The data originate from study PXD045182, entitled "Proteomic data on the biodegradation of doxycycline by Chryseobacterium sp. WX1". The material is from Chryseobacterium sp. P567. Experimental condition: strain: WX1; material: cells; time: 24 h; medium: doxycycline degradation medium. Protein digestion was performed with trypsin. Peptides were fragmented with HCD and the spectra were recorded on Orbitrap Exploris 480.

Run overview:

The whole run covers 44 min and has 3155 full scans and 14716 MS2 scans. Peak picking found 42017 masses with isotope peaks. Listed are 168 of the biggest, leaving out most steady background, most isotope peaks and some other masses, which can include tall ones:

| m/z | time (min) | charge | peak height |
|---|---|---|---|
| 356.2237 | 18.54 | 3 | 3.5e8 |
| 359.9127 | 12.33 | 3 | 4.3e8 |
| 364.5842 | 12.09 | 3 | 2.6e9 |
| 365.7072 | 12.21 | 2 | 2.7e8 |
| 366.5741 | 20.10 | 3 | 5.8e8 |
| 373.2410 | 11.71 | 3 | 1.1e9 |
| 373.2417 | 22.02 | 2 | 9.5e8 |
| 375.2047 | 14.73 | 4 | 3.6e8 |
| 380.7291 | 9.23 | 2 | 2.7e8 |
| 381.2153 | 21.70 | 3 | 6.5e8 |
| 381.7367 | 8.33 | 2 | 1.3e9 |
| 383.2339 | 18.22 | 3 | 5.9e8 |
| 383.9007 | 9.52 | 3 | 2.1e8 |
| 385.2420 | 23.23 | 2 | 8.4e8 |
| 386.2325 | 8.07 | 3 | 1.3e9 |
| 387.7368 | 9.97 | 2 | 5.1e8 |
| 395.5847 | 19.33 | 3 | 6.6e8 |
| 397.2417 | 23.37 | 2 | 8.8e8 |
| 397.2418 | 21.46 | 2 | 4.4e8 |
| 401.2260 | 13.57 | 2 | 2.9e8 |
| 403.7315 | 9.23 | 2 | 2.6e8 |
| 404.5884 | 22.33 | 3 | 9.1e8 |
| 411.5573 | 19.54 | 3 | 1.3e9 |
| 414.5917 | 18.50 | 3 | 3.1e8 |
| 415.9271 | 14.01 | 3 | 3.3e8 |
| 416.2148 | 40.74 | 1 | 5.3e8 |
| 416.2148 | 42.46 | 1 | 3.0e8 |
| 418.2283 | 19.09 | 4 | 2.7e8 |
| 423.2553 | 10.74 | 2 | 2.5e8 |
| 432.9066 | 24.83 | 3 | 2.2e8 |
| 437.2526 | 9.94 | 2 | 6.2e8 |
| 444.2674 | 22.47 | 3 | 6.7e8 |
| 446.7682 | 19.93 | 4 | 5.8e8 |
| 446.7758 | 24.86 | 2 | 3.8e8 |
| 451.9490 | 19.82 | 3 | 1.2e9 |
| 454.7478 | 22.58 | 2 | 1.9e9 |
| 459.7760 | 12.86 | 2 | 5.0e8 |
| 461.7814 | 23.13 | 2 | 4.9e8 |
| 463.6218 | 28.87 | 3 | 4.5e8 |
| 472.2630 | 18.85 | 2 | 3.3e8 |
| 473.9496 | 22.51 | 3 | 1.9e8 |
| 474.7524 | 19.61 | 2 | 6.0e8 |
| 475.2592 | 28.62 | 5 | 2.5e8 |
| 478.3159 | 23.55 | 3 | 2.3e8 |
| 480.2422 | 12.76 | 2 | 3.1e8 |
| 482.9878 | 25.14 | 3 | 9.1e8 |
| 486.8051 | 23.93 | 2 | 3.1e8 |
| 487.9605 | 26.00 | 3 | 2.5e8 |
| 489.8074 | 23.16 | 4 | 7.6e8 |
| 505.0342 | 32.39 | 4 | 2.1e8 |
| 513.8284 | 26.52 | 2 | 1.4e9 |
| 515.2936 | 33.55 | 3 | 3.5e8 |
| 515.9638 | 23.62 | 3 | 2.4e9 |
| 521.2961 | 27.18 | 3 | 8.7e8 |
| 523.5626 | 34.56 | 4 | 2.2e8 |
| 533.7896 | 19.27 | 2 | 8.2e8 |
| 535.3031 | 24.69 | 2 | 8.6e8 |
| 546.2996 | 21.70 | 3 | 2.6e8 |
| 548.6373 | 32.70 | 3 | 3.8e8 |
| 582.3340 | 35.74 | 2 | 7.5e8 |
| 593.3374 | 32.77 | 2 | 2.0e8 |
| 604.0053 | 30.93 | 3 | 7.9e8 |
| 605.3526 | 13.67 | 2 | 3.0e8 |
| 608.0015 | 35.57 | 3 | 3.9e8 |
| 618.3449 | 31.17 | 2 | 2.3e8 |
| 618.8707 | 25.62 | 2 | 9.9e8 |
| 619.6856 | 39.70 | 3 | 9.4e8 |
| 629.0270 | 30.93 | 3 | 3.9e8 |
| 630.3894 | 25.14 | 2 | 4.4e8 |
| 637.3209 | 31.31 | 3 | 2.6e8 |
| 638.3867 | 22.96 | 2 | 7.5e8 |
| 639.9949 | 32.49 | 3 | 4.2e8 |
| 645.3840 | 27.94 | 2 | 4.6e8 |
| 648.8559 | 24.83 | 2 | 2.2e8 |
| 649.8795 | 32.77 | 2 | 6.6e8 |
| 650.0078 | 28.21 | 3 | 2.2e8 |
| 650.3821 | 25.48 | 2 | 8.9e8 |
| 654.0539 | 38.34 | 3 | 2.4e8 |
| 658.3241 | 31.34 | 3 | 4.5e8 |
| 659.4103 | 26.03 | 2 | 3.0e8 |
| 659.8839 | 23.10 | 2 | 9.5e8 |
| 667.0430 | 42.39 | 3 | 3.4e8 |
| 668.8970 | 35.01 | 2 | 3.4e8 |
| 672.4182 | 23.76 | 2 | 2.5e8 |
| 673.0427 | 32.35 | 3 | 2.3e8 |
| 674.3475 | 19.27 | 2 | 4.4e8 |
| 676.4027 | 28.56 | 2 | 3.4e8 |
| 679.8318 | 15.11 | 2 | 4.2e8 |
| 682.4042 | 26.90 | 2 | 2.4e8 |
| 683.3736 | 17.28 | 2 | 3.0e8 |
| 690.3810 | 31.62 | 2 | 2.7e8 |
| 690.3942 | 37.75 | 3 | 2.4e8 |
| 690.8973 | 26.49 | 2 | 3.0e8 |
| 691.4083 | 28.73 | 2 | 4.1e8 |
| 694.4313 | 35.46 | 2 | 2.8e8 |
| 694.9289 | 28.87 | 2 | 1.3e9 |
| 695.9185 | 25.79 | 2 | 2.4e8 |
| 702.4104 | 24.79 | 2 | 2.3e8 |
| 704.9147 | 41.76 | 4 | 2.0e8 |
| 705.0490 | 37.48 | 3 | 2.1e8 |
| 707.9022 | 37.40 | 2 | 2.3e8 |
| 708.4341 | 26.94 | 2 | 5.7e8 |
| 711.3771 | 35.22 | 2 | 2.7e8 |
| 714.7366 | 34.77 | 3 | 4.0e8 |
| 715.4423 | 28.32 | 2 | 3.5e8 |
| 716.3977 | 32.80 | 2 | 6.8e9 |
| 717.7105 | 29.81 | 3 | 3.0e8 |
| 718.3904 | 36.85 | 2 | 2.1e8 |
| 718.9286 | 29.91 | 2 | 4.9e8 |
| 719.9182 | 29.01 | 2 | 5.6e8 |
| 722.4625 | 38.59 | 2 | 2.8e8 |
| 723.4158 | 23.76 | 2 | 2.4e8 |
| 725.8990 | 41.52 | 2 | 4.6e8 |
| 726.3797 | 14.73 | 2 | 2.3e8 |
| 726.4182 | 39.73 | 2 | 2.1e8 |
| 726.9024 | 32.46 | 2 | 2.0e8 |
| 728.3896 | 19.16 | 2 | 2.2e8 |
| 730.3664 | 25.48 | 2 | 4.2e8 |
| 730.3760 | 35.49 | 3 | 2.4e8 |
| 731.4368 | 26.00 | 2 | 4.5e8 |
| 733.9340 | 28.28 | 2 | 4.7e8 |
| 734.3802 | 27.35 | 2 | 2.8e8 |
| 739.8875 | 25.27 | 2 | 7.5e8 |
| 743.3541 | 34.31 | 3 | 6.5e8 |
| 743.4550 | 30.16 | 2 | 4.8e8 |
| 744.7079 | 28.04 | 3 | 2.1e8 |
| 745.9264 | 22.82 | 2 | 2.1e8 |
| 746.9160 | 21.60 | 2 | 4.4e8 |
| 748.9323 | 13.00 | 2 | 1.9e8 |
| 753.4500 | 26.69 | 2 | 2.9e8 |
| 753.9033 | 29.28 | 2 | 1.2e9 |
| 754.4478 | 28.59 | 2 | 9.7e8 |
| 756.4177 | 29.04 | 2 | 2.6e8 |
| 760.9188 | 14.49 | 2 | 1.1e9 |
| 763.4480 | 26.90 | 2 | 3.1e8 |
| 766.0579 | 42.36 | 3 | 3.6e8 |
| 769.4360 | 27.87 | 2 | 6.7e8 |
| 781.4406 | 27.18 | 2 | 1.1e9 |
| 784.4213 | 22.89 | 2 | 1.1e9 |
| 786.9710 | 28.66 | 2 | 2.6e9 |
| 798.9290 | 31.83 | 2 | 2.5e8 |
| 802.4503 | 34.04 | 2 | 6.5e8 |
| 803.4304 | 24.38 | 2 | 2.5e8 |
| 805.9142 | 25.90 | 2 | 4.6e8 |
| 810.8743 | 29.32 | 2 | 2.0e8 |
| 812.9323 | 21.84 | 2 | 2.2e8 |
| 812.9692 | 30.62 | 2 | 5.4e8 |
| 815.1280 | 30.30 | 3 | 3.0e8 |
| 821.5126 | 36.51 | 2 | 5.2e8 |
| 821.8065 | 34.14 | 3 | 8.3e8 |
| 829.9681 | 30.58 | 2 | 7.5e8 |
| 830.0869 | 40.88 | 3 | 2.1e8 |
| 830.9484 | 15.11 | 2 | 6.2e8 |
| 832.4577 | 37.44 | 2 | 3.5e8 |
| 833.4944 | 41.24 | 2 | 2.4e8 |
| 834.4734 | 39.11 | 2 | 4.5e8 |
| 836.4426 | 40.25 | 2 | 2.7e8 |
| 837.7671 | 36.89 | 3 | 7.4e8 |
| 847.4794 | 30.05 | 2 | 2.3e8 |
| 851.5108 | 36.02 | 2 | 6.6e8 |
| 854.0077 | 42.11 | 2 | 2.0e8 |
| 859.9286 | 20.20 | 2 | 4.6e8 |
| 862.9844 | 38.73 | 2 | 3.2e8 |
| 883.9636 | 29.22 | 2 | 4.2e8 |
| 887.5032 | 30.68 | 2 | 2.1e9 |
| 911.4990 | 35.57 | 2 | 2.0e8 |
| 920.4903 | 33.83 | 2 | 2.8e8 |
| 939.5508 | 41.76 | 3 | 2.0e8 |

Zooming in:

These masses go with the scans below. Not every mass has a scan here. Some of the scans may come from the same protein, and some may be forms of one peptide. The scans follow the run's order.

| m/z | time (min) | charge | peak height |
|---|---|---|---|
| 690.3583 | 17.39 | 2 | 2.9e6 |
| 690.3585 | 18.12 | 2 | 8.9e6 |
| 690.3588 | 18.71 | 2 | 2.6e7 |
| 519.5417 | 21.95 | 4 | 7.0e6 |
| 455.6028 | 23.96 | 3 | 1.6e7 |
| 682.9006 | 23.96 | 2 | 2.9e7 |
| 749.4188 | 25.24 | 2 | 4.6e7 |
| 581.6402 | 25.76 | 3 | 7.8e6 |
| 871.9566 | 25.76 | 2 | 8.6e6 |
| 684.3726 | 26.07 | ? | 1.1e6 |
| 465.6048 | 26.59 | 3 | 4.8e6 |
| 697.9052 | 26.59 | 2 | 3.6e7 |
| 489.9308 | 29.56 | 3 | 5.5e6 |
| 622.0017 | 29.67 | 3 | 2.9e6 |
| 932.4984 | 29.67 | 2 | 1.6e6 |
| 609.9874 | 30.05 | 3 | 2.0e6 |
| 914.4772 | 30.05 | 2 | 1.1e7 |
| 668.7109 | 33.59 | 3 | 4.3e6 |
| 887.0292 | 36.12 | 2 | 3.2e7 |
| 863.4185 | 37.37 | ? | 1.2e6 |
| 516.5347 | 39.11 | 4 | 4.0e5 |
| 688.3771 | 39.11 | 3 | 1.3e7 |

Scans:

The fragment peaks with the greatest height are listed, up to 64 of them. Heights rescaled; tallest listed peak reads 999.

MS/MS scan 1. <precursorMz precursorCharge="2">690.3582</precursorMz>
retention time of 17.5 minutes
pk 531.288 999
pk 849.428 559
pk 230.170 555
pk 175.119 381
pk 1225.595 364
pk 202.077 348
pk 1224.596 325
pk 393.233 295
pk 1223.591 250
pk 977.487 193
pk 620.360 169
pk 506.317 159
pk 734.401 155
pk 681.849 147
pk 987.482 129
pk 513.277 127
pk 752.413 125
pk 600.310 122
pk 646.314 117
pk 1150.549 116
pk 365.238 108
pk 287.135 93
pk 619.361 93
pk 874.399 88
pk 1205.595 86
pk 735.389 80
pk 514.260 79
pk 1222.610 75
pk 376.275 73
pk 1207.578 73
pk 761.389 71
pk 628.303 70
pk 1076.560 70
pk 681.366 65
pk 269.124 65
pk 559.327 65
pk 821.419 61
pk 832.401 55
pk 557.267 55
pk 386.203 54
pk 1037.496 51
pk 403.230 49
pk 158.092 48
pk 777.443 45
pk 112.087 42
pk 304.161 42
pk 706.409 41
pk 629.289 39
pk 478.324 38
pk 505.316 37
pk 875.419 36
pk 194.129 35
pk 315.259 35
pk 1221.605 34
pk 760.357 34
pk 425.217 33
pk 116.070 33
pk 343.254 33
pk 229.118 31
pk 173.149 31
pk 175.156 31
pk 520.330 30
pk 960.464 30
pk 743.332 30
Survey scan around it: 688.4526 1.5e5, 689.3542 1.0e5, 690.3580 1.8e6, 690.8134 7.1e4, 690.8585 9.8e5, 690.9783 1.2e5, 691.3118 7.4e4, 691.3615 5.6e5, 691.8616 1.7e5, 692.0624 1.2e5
Marked peaks:
ion	m/z
immonium R-NH3	112.087
y1-NH3	158.092
y1	175.119
int(VE)	229.118
intact tag	230.170
y2-NH3	287.135
y2	304.161
a1	365.238
y3-NH3	386.203
b1	393.233
y3	403.230
a2	478.324
b2	506.317
y4-H2O	513.277
y4-NH3	514.260
y4	531.288
b3	620.360
y5-H2O	628.303
y5-NH3	629.289
y5	646.314
prec-NH3++	681.849
a4	706.409
b4	734.401
y6-NH3	743.332
y6	760.357
b5-NH3	832.401
b5	849.428
y7	874.399
b6-NH3	960.464
b6	977.487
y8	987.482
b7	1076.560
b8	1205.595
Putative peptide: [TMT6plex]-YLNNN[Deamidated]QVER
Match confidence: almost certain, 99%

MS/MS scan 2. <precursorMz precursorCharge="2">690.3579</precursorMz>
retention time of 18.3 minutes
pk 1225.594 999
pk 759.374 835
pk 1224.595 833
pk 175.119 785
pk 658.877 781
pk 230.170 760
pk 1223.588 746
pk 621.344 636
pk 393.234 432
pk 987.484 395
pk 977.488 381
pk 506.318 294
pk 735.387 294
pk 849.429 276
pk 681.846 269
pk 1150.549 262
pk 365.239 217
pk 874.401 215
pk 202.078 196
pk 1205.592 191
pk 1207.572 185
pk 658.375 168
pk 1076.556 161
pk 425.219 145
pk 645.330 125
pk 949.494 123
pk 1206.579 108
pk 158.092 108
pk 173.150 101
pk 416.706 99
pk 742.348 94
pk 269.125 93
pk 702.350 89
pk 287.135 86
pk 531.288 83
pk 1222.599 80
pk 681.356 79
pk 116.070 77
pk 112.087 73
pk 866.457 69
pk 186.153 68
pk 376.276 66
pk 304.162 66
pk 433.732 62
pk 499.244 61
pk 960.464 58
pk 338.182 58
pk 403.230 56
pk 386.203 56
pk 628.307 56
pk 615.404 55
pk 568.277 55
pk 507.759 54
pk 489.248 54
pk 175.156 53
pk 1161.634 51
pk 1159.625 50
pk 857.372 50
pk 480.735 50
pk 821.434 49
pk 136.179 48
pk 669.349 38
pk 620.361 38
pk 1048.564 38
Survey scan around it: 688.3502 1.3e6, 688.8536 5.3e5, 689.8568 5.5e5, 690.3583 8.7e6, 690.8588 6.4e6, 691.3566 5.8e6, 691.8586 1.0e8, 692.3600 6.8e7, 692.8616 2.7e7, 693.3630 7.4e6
The same precursor as scan 1. A modification may sit on another residue here, which would move the fragments between the two sites. The peaks in common include scan 1's b7, b8, y1, y2, y3, y4, y7 and y8.
Marked peaks:
ion	m/z
immonium R-NH3	112.087
y1-NH3	158.092
y1	175.119
intact tag	230.170
y2-NH3	287.135
y2	304.162
a1	365.239
y3-NH3	386.203
b1	393.234
y3	403.230
b2	506.318
y4	531.288
b3	621.344
y5-NH3	628.307
y5	645.330
prec-H2O++	681.356
prec-NH3++	681.846
b4	735.387
y6-NH3	742.348
y6	759.374
a5	821.434
b5	849.429
y7-NH3	857.372
y7	874.401
a6	949.494
b6-NH3	960.464
b6	977.488
y8	987.484
a7	1048.564
b7	1076.556
b8	1205.592
Putative peptide: [TMT6plex]-YLN[Deamidated]NNQVER
Match confidence: almost certain, 99%

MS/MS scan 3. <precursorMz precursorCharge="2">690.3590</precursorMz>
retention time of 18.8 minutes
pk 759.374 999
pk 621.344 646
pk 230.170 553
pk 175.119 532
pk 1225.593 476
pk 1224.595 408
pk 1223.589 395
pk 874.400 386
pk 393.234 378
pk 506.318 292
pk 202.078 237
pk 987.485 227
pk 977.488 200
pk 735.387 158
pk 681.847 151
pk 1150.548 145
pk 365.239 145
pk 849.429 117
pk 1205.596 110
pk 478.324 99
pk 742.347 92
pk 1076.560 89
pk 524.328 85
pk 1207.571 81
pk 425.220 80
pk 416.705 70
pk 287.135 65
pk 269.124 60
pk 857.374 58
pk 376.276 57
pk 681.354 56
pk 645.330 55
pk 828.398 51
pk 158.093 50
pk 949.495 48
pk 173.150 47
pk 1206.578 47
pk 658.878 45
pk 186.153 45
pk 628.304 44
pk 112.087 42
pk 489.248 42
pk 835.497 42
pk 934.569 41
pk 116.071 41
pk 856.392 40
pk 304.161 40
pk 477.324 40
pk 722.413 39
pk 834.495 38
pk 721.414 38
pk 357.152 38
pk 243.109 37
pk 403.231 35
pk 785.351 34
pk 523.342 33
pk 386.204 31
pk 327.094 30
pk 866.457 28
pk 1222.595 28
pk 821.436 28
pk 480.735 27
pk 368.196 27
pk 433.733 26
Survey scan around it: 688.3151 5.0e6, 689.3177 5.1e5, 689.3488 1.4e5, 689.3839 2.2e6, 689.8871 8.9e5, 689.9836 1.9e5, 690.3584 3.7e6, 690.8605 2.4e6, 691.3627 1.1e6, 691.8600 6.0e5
Same precursor as scan 1. A modification may sit on another residue here, which would move the fragments between the two sites. The peaks in common include that scan's b6, b7, b8, y1, y2, y3, y7 and y8.
Marked peaks:
ion	m/z
immonium R-NH3	112.087
y1-NH3	158.093
y1	175.119
intact tag	230.170
int(NQ)	243.109
y2-NH3	287.135
y2	304.161
int(NNQ)	357.152
a1	365.239
y3-NH3	386.204
b1	393.234
y3	403.231
a2	478.324
b2	506.318
b3	621.344
y5-NH3	628.304
y5	645.330
prec-H2O++	681.354
prec-NH3++	681.847
b4	735.387
y6-NH3	742.347
y6	759.374
a5	821.436
b5	849.429
y7-H2O	856.392
y7-NH3	857.374
y7	874.400
a6	949.495
b6	977.488
y8	987.485
b7	1076.560
b8	1205.596
Putative peptide: [TMT6plex]-YLN[Deamidated]NNQVER
Match confidence: almost certain, 99%

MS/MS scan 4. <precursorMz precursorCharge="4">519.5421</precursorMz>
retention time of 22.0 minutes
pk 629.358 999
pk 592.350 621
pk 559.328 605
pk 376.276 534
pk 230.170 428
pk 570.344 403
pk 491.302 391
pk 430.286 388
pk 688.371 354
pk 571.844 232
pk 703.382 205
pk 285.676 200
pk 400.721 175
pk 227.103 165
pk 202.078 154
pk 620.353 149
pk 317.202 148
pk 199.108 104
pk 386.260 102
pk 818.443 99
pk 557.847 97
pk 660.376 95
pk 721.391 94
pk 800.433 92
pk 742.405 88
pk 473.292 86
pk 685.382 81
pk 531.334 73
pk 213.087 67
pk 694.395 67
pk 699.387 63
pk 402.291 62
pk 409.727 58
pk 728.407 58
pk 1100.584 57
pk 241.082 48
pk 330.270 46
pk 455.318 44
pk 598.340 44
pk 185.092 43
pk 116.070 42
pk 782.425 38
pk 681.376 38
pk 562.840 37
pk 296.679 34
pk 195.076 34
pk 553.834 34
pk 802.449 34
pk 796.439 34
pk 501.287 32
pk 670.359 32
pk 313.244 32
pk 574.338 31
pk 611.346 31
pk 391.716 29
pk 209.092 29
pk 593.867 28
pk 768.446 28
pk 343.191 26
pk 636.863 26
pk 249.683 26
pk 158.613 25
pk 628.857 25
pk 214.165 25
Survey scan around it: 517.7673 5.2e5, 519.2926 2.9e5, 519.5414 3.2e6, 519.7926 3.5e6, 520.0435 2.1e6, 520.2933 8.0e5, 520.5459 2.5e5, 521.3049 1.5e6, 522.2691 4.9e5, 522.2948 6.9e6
Marked peaks:
ion	m/z
int(DP-CO)	185.092
int(EP-CO)	199.108
int(EP-H2O)	209.092
int(DP)	213.087
int(EP)	227.103
intact tag	230.170
y3++	296.679
b1	317.202
y1	376.276
y5-H2O++	400.721
a2	402.291
y5++	409.727
b2	430.286
int(PK[TMT6plex])	455.318
y2-H2O	473.292
y2	491.302
a3	531.334
b3	559.328
b6-H2O++	562.840
int(PK[TMT6plex]D)	570.344
b6++	571.844
y3-H2O	574.338
y3	592.350
b7-H2O++	620.353
b7++	629.358
y7-H2O++	636.863
a4	660.376
b4-H2O	670.359
b4	688.371
y8++	694.395
int(EPK[TMT6plex]D)	699.387
y4-H2O	703.382
y4	721.391
b9++	742.405
int(PK[TMT6plex]DPE)	796.439
y5-H2O	800.433
y5	818.443
Putative peptide: [TMT6plex]-SLEEPK[TMT6plex]DPETDK[TMT6plex]
Match confidence: almost certain, 99%

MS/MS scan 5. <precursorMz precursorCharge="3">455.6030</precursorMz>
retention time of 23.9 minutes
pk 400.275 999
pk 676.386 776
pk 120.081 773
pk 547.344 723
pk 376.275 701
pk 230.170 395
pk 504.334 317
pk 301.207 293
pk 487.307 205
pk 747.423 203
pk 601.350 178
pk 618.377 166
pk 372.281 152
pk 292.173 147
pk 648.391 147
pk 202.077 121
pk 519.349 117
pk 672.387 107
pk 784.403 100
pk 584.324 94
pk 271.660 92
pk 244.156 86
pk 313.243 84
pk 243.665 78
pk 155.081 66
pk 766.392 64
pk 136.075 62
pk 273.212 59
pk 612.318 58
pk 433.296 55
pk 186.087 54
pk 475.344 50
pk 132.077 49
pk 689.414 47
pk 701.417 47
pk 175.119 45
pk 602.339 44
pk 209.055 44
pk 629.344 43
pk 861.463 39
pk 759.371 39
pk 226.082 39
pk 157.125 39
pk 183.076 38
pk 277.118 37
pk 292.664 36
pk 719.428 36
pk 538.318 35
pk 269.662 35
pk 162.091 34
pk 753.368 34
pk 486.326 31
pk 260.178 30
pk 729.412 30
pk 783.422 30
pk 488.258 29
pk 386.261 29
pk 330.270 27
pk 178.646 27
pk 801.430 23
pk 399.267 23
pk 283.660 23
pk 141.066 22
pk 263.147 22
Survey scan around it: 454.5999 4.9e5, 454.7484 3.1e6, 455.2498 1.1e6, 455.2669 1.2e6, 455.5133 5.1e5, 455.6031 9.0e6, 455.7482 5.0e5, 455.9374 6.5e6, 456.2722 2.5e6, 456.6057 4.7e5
Marked peaks:
ion	m/z
immonium F	120.081
int(AN)	186.087
intact tag	230.170
y2-NH3++	244.156
a1	273.212
int(FE)	277.118
b1	301.207
a2	372.281
y1	376.275
b2	400.275
y2-H2O	486.326
y2-NH3	487.307
y2	504.334
a3	519.349
b3	547.344
y3-NH3	601.350
y3	618.377
a4	648.391
y4-NH3	672.387
b4	676.386
y4	689.414
a5	719.428
b5-H2O	729.412
b5	747.423
y5-NH3	801.430
b6	861.463
Putative peptide: [TMT6plex]-AVFEANQK[TMT6plex]
Match confidence: almost certain, 99%

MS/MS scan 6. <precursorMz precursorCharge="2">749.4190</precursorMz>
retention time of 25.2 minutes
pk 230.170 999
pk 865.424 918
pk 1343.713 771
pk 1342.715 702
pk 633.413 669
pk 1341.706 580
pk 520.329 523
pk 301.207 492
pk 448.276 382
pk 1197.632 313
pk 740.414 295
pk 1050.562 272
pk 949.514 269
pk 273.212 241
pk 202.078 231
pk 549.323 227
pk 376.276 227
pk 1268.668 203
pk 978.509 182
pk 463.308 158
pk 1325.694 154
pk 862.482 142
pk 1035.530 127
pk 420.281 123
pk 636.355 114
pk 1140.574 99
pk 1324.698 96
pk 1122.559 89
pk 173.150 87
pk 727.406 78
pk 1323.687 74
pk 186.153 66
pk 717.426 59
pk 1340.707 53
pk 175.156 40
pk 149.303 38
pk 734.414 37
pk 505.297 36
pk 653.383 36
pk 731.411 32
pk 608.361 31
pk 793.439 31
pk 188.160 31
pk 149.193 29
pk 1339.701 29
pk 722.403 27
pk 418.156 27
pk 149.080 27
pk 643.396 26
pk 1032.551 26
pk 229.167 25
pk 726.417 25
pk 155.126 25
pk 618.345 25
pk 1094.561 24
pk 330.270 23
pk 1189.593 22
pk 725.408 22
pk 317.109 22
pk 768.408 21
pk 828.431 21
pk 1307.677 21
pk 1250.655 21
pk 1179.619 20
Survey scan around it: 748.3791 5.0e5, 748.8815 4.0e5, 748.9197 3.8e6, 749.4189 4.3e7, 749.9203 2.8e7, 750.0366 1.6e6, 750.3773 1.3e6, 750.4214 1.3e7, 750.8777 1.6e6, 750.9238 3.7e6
Marked peaks:
ion	m/z
intact tag	230.170
a1	273.212
b1	301.207
int(SND)	317.109
y1	376.276
int(TSND)	418.156
a2	420.281
b2	448.276
y2	463.308
y3	520.329
b3	549.323
a4	608.361
b4-H2O	618.345
y4	633.413
b4	636.355
y5-NH3	731.411
prec-H2O++	740.414
y6	862.482
b6	865.424
y7	949.514
b7	978.509
y8-H2O	1032.551
b8	1035.530
y8	1050.562
a9	1094.561
b9	1122.559
y9-H2O	1179.619
y9	1197.632
Putative peptide: [TMT6plex]-AFTSNDIGSK[TMT6plex]
Match confidence: almost certain, 99%

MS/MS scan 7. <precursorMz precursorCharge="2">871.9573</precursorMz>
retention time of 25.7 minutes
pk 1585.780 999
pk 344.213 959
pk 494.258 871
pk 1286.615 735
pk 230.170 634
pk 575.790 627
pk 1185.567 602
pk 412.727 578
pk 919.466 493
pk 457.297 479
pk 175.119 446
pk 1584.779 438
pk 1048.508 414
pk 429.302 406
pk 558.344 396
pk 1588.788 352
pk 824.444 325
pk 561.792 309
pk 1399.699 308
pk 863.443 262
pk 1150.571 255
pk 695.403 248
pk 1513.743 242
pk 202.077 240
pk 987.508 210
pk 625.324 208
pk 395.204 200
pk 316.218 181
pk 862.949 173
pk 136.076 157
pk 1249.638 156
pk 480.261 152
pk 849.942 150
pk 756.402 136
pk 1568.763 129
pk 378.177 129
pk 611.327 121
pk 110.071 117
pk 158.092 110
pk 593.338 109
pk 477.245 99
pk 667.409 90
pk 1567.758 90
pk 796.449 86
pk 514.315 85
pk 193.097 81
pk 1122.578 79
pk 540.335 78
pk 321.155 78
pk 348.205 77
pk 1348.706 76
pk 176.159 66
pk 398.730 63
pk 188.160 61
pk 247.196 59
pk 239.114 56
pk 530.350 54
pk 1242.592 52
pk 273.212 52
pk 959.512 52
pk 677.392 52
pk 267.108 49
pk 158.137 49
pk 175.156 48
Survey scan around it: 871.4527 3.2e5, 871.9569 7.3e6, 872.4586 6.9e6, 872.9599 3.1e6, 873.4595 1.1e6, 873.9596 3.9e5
Marked peaks:
ion	m/z
immonium H	110.071
immonium Y	136.076
y1-NH3	158.092
y1	175.119
intact tag	230.170
int(TH)	239.114
int(HE)	267.108
a1	316.218
y2-NH3	321.155
b1	344.213
y3-NH3	378.177
y3	395.204
a2	429.302
b2	457.297
y4-NH3	477.245
b6++	494.258
a3	530.350
b3-H2O	540.335
b3	558.344
b7++	575.790
y5	593.338
b8++	625.324
a4	667.409
b4-H2O	677.392
b4	695.403
y6	756.402
a5	796.449
b5	824.444
prec-H2O++	862.949
prec-NH3++	863.443
y7	919.466
a6	959.512
b6	987.508
y8	1048.508
a7	1122.578
b7	1150.571
y9	1185.567
b8	1249.638
y10	1286.615
b9	1348.706
y11	1399.699
Putative peptide: [TMT6plex]-NITHEYYVVGYR
Match confidence: almost certain, 99%

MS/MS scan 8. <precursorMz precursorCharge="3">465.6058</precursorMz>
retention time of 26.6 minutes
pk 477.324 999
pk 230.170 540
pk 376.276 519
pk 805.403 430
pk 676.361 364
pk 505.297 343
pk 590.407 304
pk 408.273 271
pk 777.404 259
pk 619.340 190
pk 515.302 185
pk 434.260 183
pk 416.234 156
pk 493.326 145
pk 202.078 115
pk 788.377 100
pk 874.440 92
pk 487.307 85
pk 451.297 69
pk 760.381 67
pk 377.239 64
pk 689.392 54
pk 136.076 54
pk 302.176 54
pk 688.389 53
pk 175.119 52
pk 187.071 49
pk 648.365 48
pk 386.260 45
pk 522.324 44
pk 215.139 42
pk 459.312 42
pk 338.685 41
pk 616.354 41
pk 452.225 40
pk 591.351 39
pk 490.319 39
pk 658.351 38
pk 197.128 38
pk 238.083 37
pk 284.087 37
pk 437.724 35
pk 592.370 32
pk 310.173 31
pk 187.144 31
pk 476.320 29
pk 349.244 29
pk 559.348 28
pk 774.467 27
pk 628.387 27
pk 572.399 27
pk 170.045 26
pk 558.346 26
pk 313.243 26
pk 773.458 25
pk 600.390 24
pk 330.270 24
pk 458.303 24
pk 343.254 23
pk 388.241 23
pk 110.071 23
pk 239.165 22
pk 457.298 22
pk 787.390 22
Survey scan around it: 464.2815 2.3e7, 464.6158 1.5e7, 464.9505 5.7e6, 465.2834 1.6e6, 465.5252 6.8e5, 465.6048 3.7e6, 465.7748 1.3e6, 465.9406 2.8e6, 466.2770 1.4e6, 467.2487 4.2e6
Marked peaks:
ion	m/z
int(GE)	187.071
int(IT-CO)	187.144
int(IT-H2O)	197.128
int(IT)	215.139
intact tag	230.170
y2++	239.165
a1	349.244
y1	376.276
b1	377.239
b2	434.260
y2-H2O	459.312
y2	477.324
b3	505.297
y3-H2O	572.399
y3	590.407
b4	619.340
a5	648.365
b5-H2O	658.351
b5	676.361
a6	777.404
b6-H2O	787.390
b6-NH3	788.377
b6	805.403
Putative peptide: [TMT6plex]-FGANGEITK[TMT6plex]
Match confidence: almost certain, 99%

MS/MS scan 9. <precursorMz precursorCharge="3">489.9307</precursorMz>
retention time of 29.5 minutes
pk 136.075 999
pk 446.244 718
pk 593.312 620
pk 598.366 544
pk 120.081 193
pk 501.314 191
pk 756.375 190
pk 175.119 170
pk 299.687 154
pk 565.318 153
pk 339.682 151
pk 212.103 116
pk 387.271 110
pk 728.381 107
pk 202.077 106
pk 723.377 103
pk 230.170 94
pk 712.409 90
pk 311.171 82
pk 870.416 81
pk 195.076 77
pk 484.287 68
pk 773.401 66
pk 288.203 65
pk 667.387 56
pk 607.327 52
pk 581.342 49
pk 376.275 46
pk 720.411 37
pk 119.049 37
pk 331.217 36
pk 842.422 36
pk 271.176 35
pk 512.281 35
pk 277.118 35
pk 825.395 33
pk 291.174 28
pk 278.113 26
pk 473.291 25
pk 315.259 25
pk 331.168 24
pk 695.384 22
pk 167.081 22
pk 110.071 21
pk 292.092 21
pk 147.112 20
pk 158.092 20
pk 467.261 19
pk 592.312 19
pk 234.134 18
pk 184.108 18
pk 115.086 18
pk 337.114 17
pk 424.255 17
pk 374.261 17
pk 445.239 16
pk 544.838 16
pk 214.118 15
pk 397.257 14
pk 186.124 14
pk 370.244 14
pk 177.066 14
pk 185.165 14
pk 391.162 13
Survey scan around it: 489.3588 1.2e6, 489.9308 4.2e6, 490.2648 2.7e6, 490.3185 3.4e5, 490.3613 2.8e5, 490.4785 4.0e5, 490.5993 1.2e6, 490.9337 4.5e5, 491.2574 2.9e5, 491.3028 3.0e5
Marked peaks:
ion	m/z
immonium F	120.081
immonium Y	136.075
y1-NH3	158.092
y1	175.119
int(NP-CO)	184.108
int(NV-CO)	186.124
int(NP)	212.103
int(NV)	214.118
intact tag	230.170
y2-NH3	271.176
int(YN)	278.113
y2	288.203
y5-NH3++	291.174
y5++	299.687
int(PNV)	311.171
b1	331.217
y3-NH3	370.244
y3	387.271
int(PNVI)	424.255
b2	446.244
y4-NH3	484.287
y4	501.314
a3	565.318
y5-NH3	581.342
b3	593.312
y5	598.366
y6-NH3	695.384
y6	712.409
a4	728.381
b4	756.375
a5	842.422
b5	870.416
Putative peptide: [TMT6plex]-TDFYNPNVIR
Match confidence: almost certain, 99%

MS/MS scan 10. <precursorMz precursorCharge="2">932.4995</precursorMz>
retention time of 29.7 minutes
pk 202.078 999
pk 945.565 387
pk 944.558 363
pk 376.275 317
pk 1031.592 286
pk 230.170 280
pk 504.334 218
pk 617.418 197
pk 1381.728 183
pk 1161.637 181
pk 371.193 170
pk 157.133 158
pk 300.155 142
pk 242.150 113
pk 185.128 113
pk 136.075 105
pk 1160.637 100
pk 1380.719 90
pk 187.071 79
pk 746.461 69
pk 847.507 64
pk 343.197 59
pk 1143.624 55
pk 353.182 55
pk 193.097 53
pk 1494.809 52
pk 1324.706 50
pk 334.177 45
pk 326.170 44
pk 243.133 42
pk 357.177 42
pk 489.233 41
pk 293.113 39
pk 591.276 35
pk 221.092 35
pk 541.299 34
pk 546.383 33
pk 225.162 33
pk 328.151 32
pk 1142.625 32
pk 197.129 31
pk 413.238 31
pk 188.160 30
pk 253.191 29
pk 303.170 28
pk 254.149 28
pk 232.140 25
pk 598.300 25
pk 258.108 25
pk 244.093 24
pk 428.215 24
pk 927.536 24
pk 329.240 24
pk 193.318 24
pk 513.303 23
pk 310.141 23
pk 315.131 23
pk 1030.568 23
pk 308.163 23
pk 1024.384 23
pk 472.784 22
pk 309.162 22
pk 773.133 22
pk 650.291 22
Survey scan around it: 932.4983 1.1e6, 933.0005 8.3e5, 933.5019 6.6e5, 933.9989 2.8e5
Marked peaks:
ion	m/z
immonium Y	136.075
a2	157.133
b2	185.128
int(GE)	187.071
int(GY-CO)	193.097
int(GY)	221.092
intact tag	230.170
b3	242.150
int(EL)	243.133
int(YE)	293.113
int(IGE)	300.155
int(PTE-H2O)	310.141
int(PTE)	328.151
int(LGY)	334.177
a4	343.197
b4-H2O	353.182
int(GELG)	357.177
b4	371.193
y1	376.275
int(IGEL)	413.238
y2	504.334
a6	513.303
b6	541.299
y3	617.418
y4	746.461
y5	847.507
y6-NH3	927.536
y6	944.558
y6 13C	945.565
y7	1031.592
y8-H2O	1142.625
y8	1160.637
y10	1380.719
Putative peptide: AIGELGYESPTEIQK[TMT6plex]
Match confidence: almost certain, 99%

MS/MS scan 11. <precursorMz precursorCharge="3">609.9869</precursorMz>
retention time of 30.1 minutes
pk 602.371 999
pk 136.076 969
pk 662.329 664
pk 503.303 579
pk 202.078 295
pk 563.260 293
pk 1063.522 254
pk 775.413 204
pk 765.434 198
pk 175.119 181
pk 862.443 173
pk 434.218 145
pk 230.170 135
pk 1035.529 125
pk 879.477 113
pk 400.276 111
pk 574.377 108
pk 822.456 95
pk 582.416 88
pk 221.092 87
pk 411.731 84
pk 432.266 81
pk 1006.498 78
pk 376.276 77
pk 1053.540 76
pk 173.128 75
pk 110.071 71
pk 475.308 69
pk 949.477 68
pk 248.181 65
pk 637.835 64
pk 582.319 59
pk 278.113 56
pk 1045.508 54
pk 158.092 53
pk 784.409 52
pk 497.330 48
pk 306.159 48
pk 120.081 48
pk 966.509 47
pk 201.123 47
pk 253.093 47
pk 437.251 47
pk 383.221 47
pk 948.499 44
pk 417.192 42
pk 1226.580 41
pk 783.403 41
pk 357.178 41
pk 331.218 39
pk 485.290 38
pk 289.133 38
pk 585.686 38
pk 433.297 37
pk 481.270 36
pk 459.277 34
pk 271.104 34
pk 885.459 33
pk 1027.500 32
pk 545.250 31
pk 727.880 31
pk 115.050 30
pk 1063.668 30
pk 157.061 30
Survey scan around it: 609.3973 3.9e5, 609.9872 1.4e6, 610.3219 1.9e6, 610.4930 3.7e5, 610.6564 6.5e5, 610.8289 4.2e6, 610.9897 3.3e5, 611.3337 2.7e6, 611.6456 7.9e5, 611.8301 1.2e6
Marked peaks:
ion	m/z
int(GG)	115.050
immonium Y	136.076
y1-NH3	158.092
int(SI-CO)	173.128
y1	175.119
int(SI)	201.123
int(YG)	221.092
intact tag	230.170
int(YGG)	278.113
y2-NH3	289.133
y2	306.159
b1	331.218
int(VEQ)	357.178
y3-NH3	417.192
b2	432.266
y3	434.218
a3	475.308
b3-H2O	485.290
b3	503.303
y4-H2O	545.250
y4	563.260
a4	574.377
b4	602.371
y5	662.329
b5	765.434
y6	775.413
b6	822.456
y7	862.443
b7	879.477
b8-H2O	948.499
y8	949.477
b8	966.509
y9	1006.498
b9-H2O	1035.529
y10-H2O	1045.508
b9	1053.540
y10	1063.522
y11	1226.580
Putative peptide: [TMT6plex]-TTAVYGGSSIVEQMR
Match confidence: almost certain, 99%

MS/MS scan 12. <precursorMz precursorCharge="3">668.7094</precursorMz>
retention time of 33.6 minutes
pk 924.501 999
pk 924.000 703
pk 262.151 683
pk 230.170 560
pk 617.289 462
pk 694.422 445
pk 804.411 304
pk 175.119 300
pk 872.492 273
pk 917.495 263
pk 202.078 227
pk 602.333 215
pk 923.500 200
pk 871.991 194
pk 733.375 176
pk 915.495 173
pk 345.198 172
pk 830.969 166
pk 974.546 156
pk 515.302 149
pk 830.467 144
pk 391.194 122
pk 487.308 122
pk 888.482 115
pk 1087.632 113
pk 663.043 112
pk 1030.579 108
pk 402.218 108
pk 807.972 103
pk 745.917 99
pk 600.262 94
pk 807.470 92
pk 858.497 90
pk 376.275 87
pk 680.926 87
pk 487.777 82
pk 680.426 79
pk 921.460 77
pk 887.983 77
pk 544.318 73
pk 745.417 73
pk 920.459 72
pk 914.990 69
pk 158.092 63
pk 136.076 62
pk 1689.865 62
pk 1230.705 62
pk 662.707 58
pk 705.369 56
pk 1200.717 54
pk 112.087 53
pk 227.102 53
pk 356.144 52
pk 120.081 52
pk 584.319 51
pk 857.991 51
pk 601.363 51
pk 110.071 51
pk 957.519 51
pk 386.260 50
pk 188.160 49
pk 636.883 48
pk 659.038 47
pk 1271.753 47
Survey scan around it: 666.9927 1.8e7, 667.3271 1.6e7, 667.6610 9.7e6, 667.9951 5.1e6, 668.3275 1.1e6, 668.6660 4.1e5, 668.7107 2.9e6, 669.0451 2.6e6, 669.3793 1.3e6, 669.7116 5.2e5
Marked peaks:
ion	m/z
immonium R-NH3	112.087
y1-NH3	158.092
y1	175.119
int(PE)	227.102
intact tag	230.170
y2	262.151
b1	345.198
int(PEE)	356.144
y3	391.194
b2	402.218
a3	487.308
y6++	487.777
b3	515.302
y7++	544.318
b4-H2O	584.319
y5-NH3	600.262
b4	602.333
y5	617.289
prec-H2O+++	662.707
prec-H2O+++ 13C	663.043
b9++	694.422
b5	733.375
y11++	745.417
y11++ 13C	745.917
b6	804.411
b11++	807.470
b11++ 13C	807.972
y13++	830.467
y13++ 13C	830.969
b12++	871.991
b12++ 13C	872.492
b7	917.495
y6-NH3	957.519
y6	974.546
b8	1030.579
y7	1087.632
y8	1200.717
y9	1271.753
Putative peptide: [TMT6plex]-DGISMALIK[TMT6plex]PEESR
Match confidence: almost certain, 99%

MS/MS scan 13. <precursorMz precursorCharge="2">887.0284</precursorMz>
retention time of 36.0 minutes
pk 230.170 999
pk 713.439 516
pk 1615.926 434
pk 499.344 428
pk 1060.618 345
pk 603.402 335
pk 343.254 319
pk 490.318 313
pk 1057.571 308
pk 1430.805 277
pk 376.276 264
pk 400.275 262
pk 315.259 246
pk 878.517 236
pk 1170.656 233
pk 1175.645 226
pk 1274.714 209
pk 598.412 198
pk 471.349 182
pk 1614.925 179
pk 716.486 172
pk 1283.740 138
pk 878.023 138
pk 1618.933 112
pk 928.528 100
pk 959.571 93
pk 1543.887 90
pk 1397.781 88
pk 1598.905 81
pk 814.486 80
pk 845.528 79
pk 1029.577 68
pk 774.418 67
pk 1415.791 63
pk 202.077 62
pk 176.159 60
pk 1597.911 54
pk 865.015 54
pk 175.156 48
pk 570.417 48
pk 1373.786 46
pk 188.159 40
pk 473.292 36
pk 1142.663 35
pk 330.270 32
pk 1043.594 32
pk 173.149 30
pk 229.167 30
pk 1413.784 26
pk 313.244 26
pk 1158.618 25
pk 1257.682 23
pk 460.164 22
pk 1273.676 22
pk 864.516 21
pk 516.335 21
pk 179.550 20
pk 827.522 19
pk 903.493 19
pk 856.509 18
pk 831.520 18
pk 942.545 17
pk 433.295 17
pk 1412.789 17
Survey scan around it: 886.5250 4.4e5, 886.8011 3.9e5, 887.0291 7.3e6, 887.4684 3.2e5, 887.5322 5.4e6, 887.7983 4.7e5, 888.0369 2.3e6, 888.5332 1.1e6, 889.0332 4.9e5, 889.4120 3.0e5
Marked peaks:
ion	m/z
intact tag	230.170
a1	315.259
b1	343.254
y1	376.276
b2	400.275
int(DTNE)	460.164
a3	471.349
y2-NH3	473.292
y2	490.318
b3	499.344
a4	570.417
b4	598.412
y3	603.402
b5	713.439
y4	716.486
b6	814.486
y5-H2O	827.522
y5	845.528
prec-H2O++	878.023
prec-NH3++	878.517
b7	928.528
y6-NH3	942.545
y6	959.571
a8	1029.577
y7-NH3	1043.594
b8	1057.571
y7	1060.618
a9	1142.663
y8-NH3	1158.618
b9	1170.656
y8	1175.645
y9-NH3	1257.682
y9	1274.714
b10	1283.740
y10	1373.786
b11	1397.781
y11-H2O	1412.789
y11-NH3	1413.784
y11	1430.805
Putative peptide: [TMT6plex]-IGVVDTNEILNK[TMT6plex]
Match confidence: almost certain, 99%

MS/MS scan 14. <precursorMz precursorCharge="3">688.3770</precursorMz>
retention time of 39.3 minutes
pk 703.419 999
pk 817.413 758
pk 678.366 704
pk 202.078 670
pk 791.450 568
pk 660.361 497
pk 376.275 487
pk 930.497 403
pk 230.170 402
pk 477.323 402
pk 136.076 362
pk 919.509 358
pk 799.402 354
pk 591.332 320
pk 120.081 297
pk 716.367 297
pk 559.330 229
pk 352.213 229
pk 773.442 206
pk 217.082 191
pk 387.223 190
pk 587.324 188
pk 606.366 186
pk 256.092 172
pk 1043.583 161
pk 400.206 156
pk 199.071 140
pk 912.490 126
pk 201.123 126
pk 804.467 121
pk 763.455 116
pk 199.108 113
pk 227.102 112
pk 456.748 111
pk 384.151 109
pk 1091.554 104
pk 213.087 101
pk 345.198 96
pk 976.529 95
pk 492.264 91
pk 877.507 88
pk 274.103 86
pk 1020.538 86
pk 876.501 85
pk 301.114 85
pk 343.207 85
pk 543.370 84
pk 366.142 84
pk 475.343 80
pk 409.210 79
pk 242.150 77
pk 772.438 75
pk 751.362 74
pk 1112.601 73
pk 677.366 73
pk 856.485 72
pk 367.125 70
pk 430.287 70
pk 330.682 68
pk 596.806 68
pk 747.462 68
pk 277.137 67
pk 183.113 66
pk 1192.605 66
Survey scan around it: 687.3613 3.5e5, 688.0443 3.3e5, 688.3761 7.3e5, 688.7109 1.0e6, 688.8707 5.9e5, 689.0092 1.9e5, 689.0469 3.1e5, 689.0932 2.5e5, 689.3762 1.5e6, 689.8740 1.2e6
Marked peaks:
ion	m/z
int(LS-H2O)	183.113
int(SE-H2O)	199.071
int(TP)	199.108
int(LS)	201.123
int(SE)	217.082
int(PE)	227.102
intact tag	230.170
y4-H2O++	343.207
b1	345.198
y4++	352.213
y1	376.275
y2	477.323
a3	559.330
b3	587.324
y3	606.366
y4	703.419
b4	716.367
b5-H2O	799.402
y5	804.467
b5	817.413
b6-H2O	912.490
b6	930.497
y7	1020.538
b7	1043.583
b8-H2O	1112.601
Putative peptide: [TMT6plex]-DELETILSETPETK[TMT6plex]
Match confidence: almost certain, 99%

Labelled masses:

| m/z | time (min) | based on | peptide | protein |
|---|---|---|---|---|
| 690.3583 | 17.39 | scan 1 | [TMT6plex]-YLNNN[Deamidated]QVER | TonB-dependent receptor (A0A411DKR3) |
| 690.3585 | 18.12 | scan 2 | [TMT6plex]-YLN[Deamidated]NNQVER | TonB-dependent receptor (A0A411DKR3) |
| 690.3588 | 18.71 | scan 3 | [TMT6plex]-YLN[Deamidated]NNQVER | TonB-dependent receptor (A0A411DKR3) |
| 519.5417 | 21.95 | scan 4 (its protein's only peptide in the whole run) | [TMT6plex]-SLEEPK[TMT6plex]DPETDK[TMT6plex] | a variant or close relative of trpS (rests on one peptide) |
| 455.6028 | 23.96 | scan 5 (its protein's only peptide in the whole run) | [TMT6plex]-AVFEANQK[TMT6plex] | speB (rests on one peptide) |
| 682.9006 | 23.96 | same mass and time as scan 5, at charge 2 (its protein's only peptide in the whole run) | [TMT6plex]-AVFEANQK[TMT6plex] | speB (rests on one peptide) |
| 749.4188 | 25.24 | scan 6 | [TMT6plex]-AFTSNDIGSK[TMT6plex] | TonB-dependent receptor (A0A411DKR3) |
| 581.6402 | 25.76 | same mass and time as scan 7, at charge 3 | [TMT6plex]-NITHEYYVVGYR | DEAD/DEAH box helicase (A0A411DR08) |
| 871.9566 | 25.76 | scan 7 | [TMT6plex]-NITHEYYVVGYR | DEAD/DEAH box helicase (A0A411DR08) |
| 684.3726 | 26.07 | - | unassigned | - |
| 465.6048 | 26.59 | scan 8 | [TMT6plex]-FGANGEITK[TMT6plex] | OmpH family outer membrane protein (A0A411DNP3) |
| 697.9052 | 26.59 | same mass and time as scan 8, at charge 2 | [TMT6plex]-FGANGEITK[TMT6plex] | OmpH family outer membrane protein (A0A411DNP3) |
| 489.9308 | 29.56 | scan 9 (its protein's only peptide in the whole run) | [TMT6plex]-TDFYNPNVIR | RNA methyltransferase (A0A411DNK7) (rests on one peptide) |
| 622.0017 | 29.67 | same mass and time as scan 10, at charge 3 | AIGELGYESPTEIQK[TMT6plex] | DEAD/DEAH box helicase (A0A411DR08) |
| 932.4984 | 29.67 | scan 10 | AIGELGYESPTEIQK[TMT6plex] | DEAD/DEAH box helicase (A0A411DR08) |
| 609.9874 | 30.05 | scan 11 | [TMT6plex]-TTAVYGGSSIVEQMR | DEAD/DEAH box helicase (A0A411DR08) |
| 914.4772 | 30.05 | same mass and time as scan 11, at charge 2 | [TMT6plex]-TTAVYGGSSIVEQMR | DEAD/DEAH box helicase (A0A411DR08) |
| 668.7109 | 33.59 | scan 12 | [TMT6plex]-DGISMALIK[TMT6plex]PEESR | DEAD/DEAH box helicase (A0A411DR08) |
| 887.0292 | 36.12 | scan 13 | [TMT6plex]-IGVVDTNEILNK[TMT6plex] | OmpH family outer membrane protein (A0A411DNP3) |
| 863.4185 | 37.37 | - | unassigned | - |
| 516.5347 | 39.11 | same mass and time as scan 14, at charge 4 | [TMT6plex]-DELETILSETPETK[TMT6plex] | DEAD/DEAH box helicase (A0A411DR08) |
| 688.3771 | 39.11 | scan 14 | [TMT6plex]-DELETILSETPETK[TMT6plex] | DEAD/DEAH box helicase (A0A411DR08) |

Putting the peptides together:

- Scans 1, 2, 3 and 6: 2 peptides of TonB-dependent receptor (EU348_07110, A0A411DKR3, Chryseobacterium indologenes). These scans cover residues 272-281 and 322-330 of its 716 residues.
- Scans 7, 10, 11, 12 and 14: 5 peptides of DEAD/DEAH box helicase (EU348_16960, A0A411DR08, Chryseobacterium indologenes). These scans cover residues 16-30, 103-117, 165-178, 216-227 and 339-352 of its 565 residues.
- Scans 8 and 13: 2 peptides of OmpH family outer membrane protein (EU348_12735, A0A411DNP3, Chryseobacterium indologenes). These scans cover residues 24-35 and 105-113 of its 184 residues.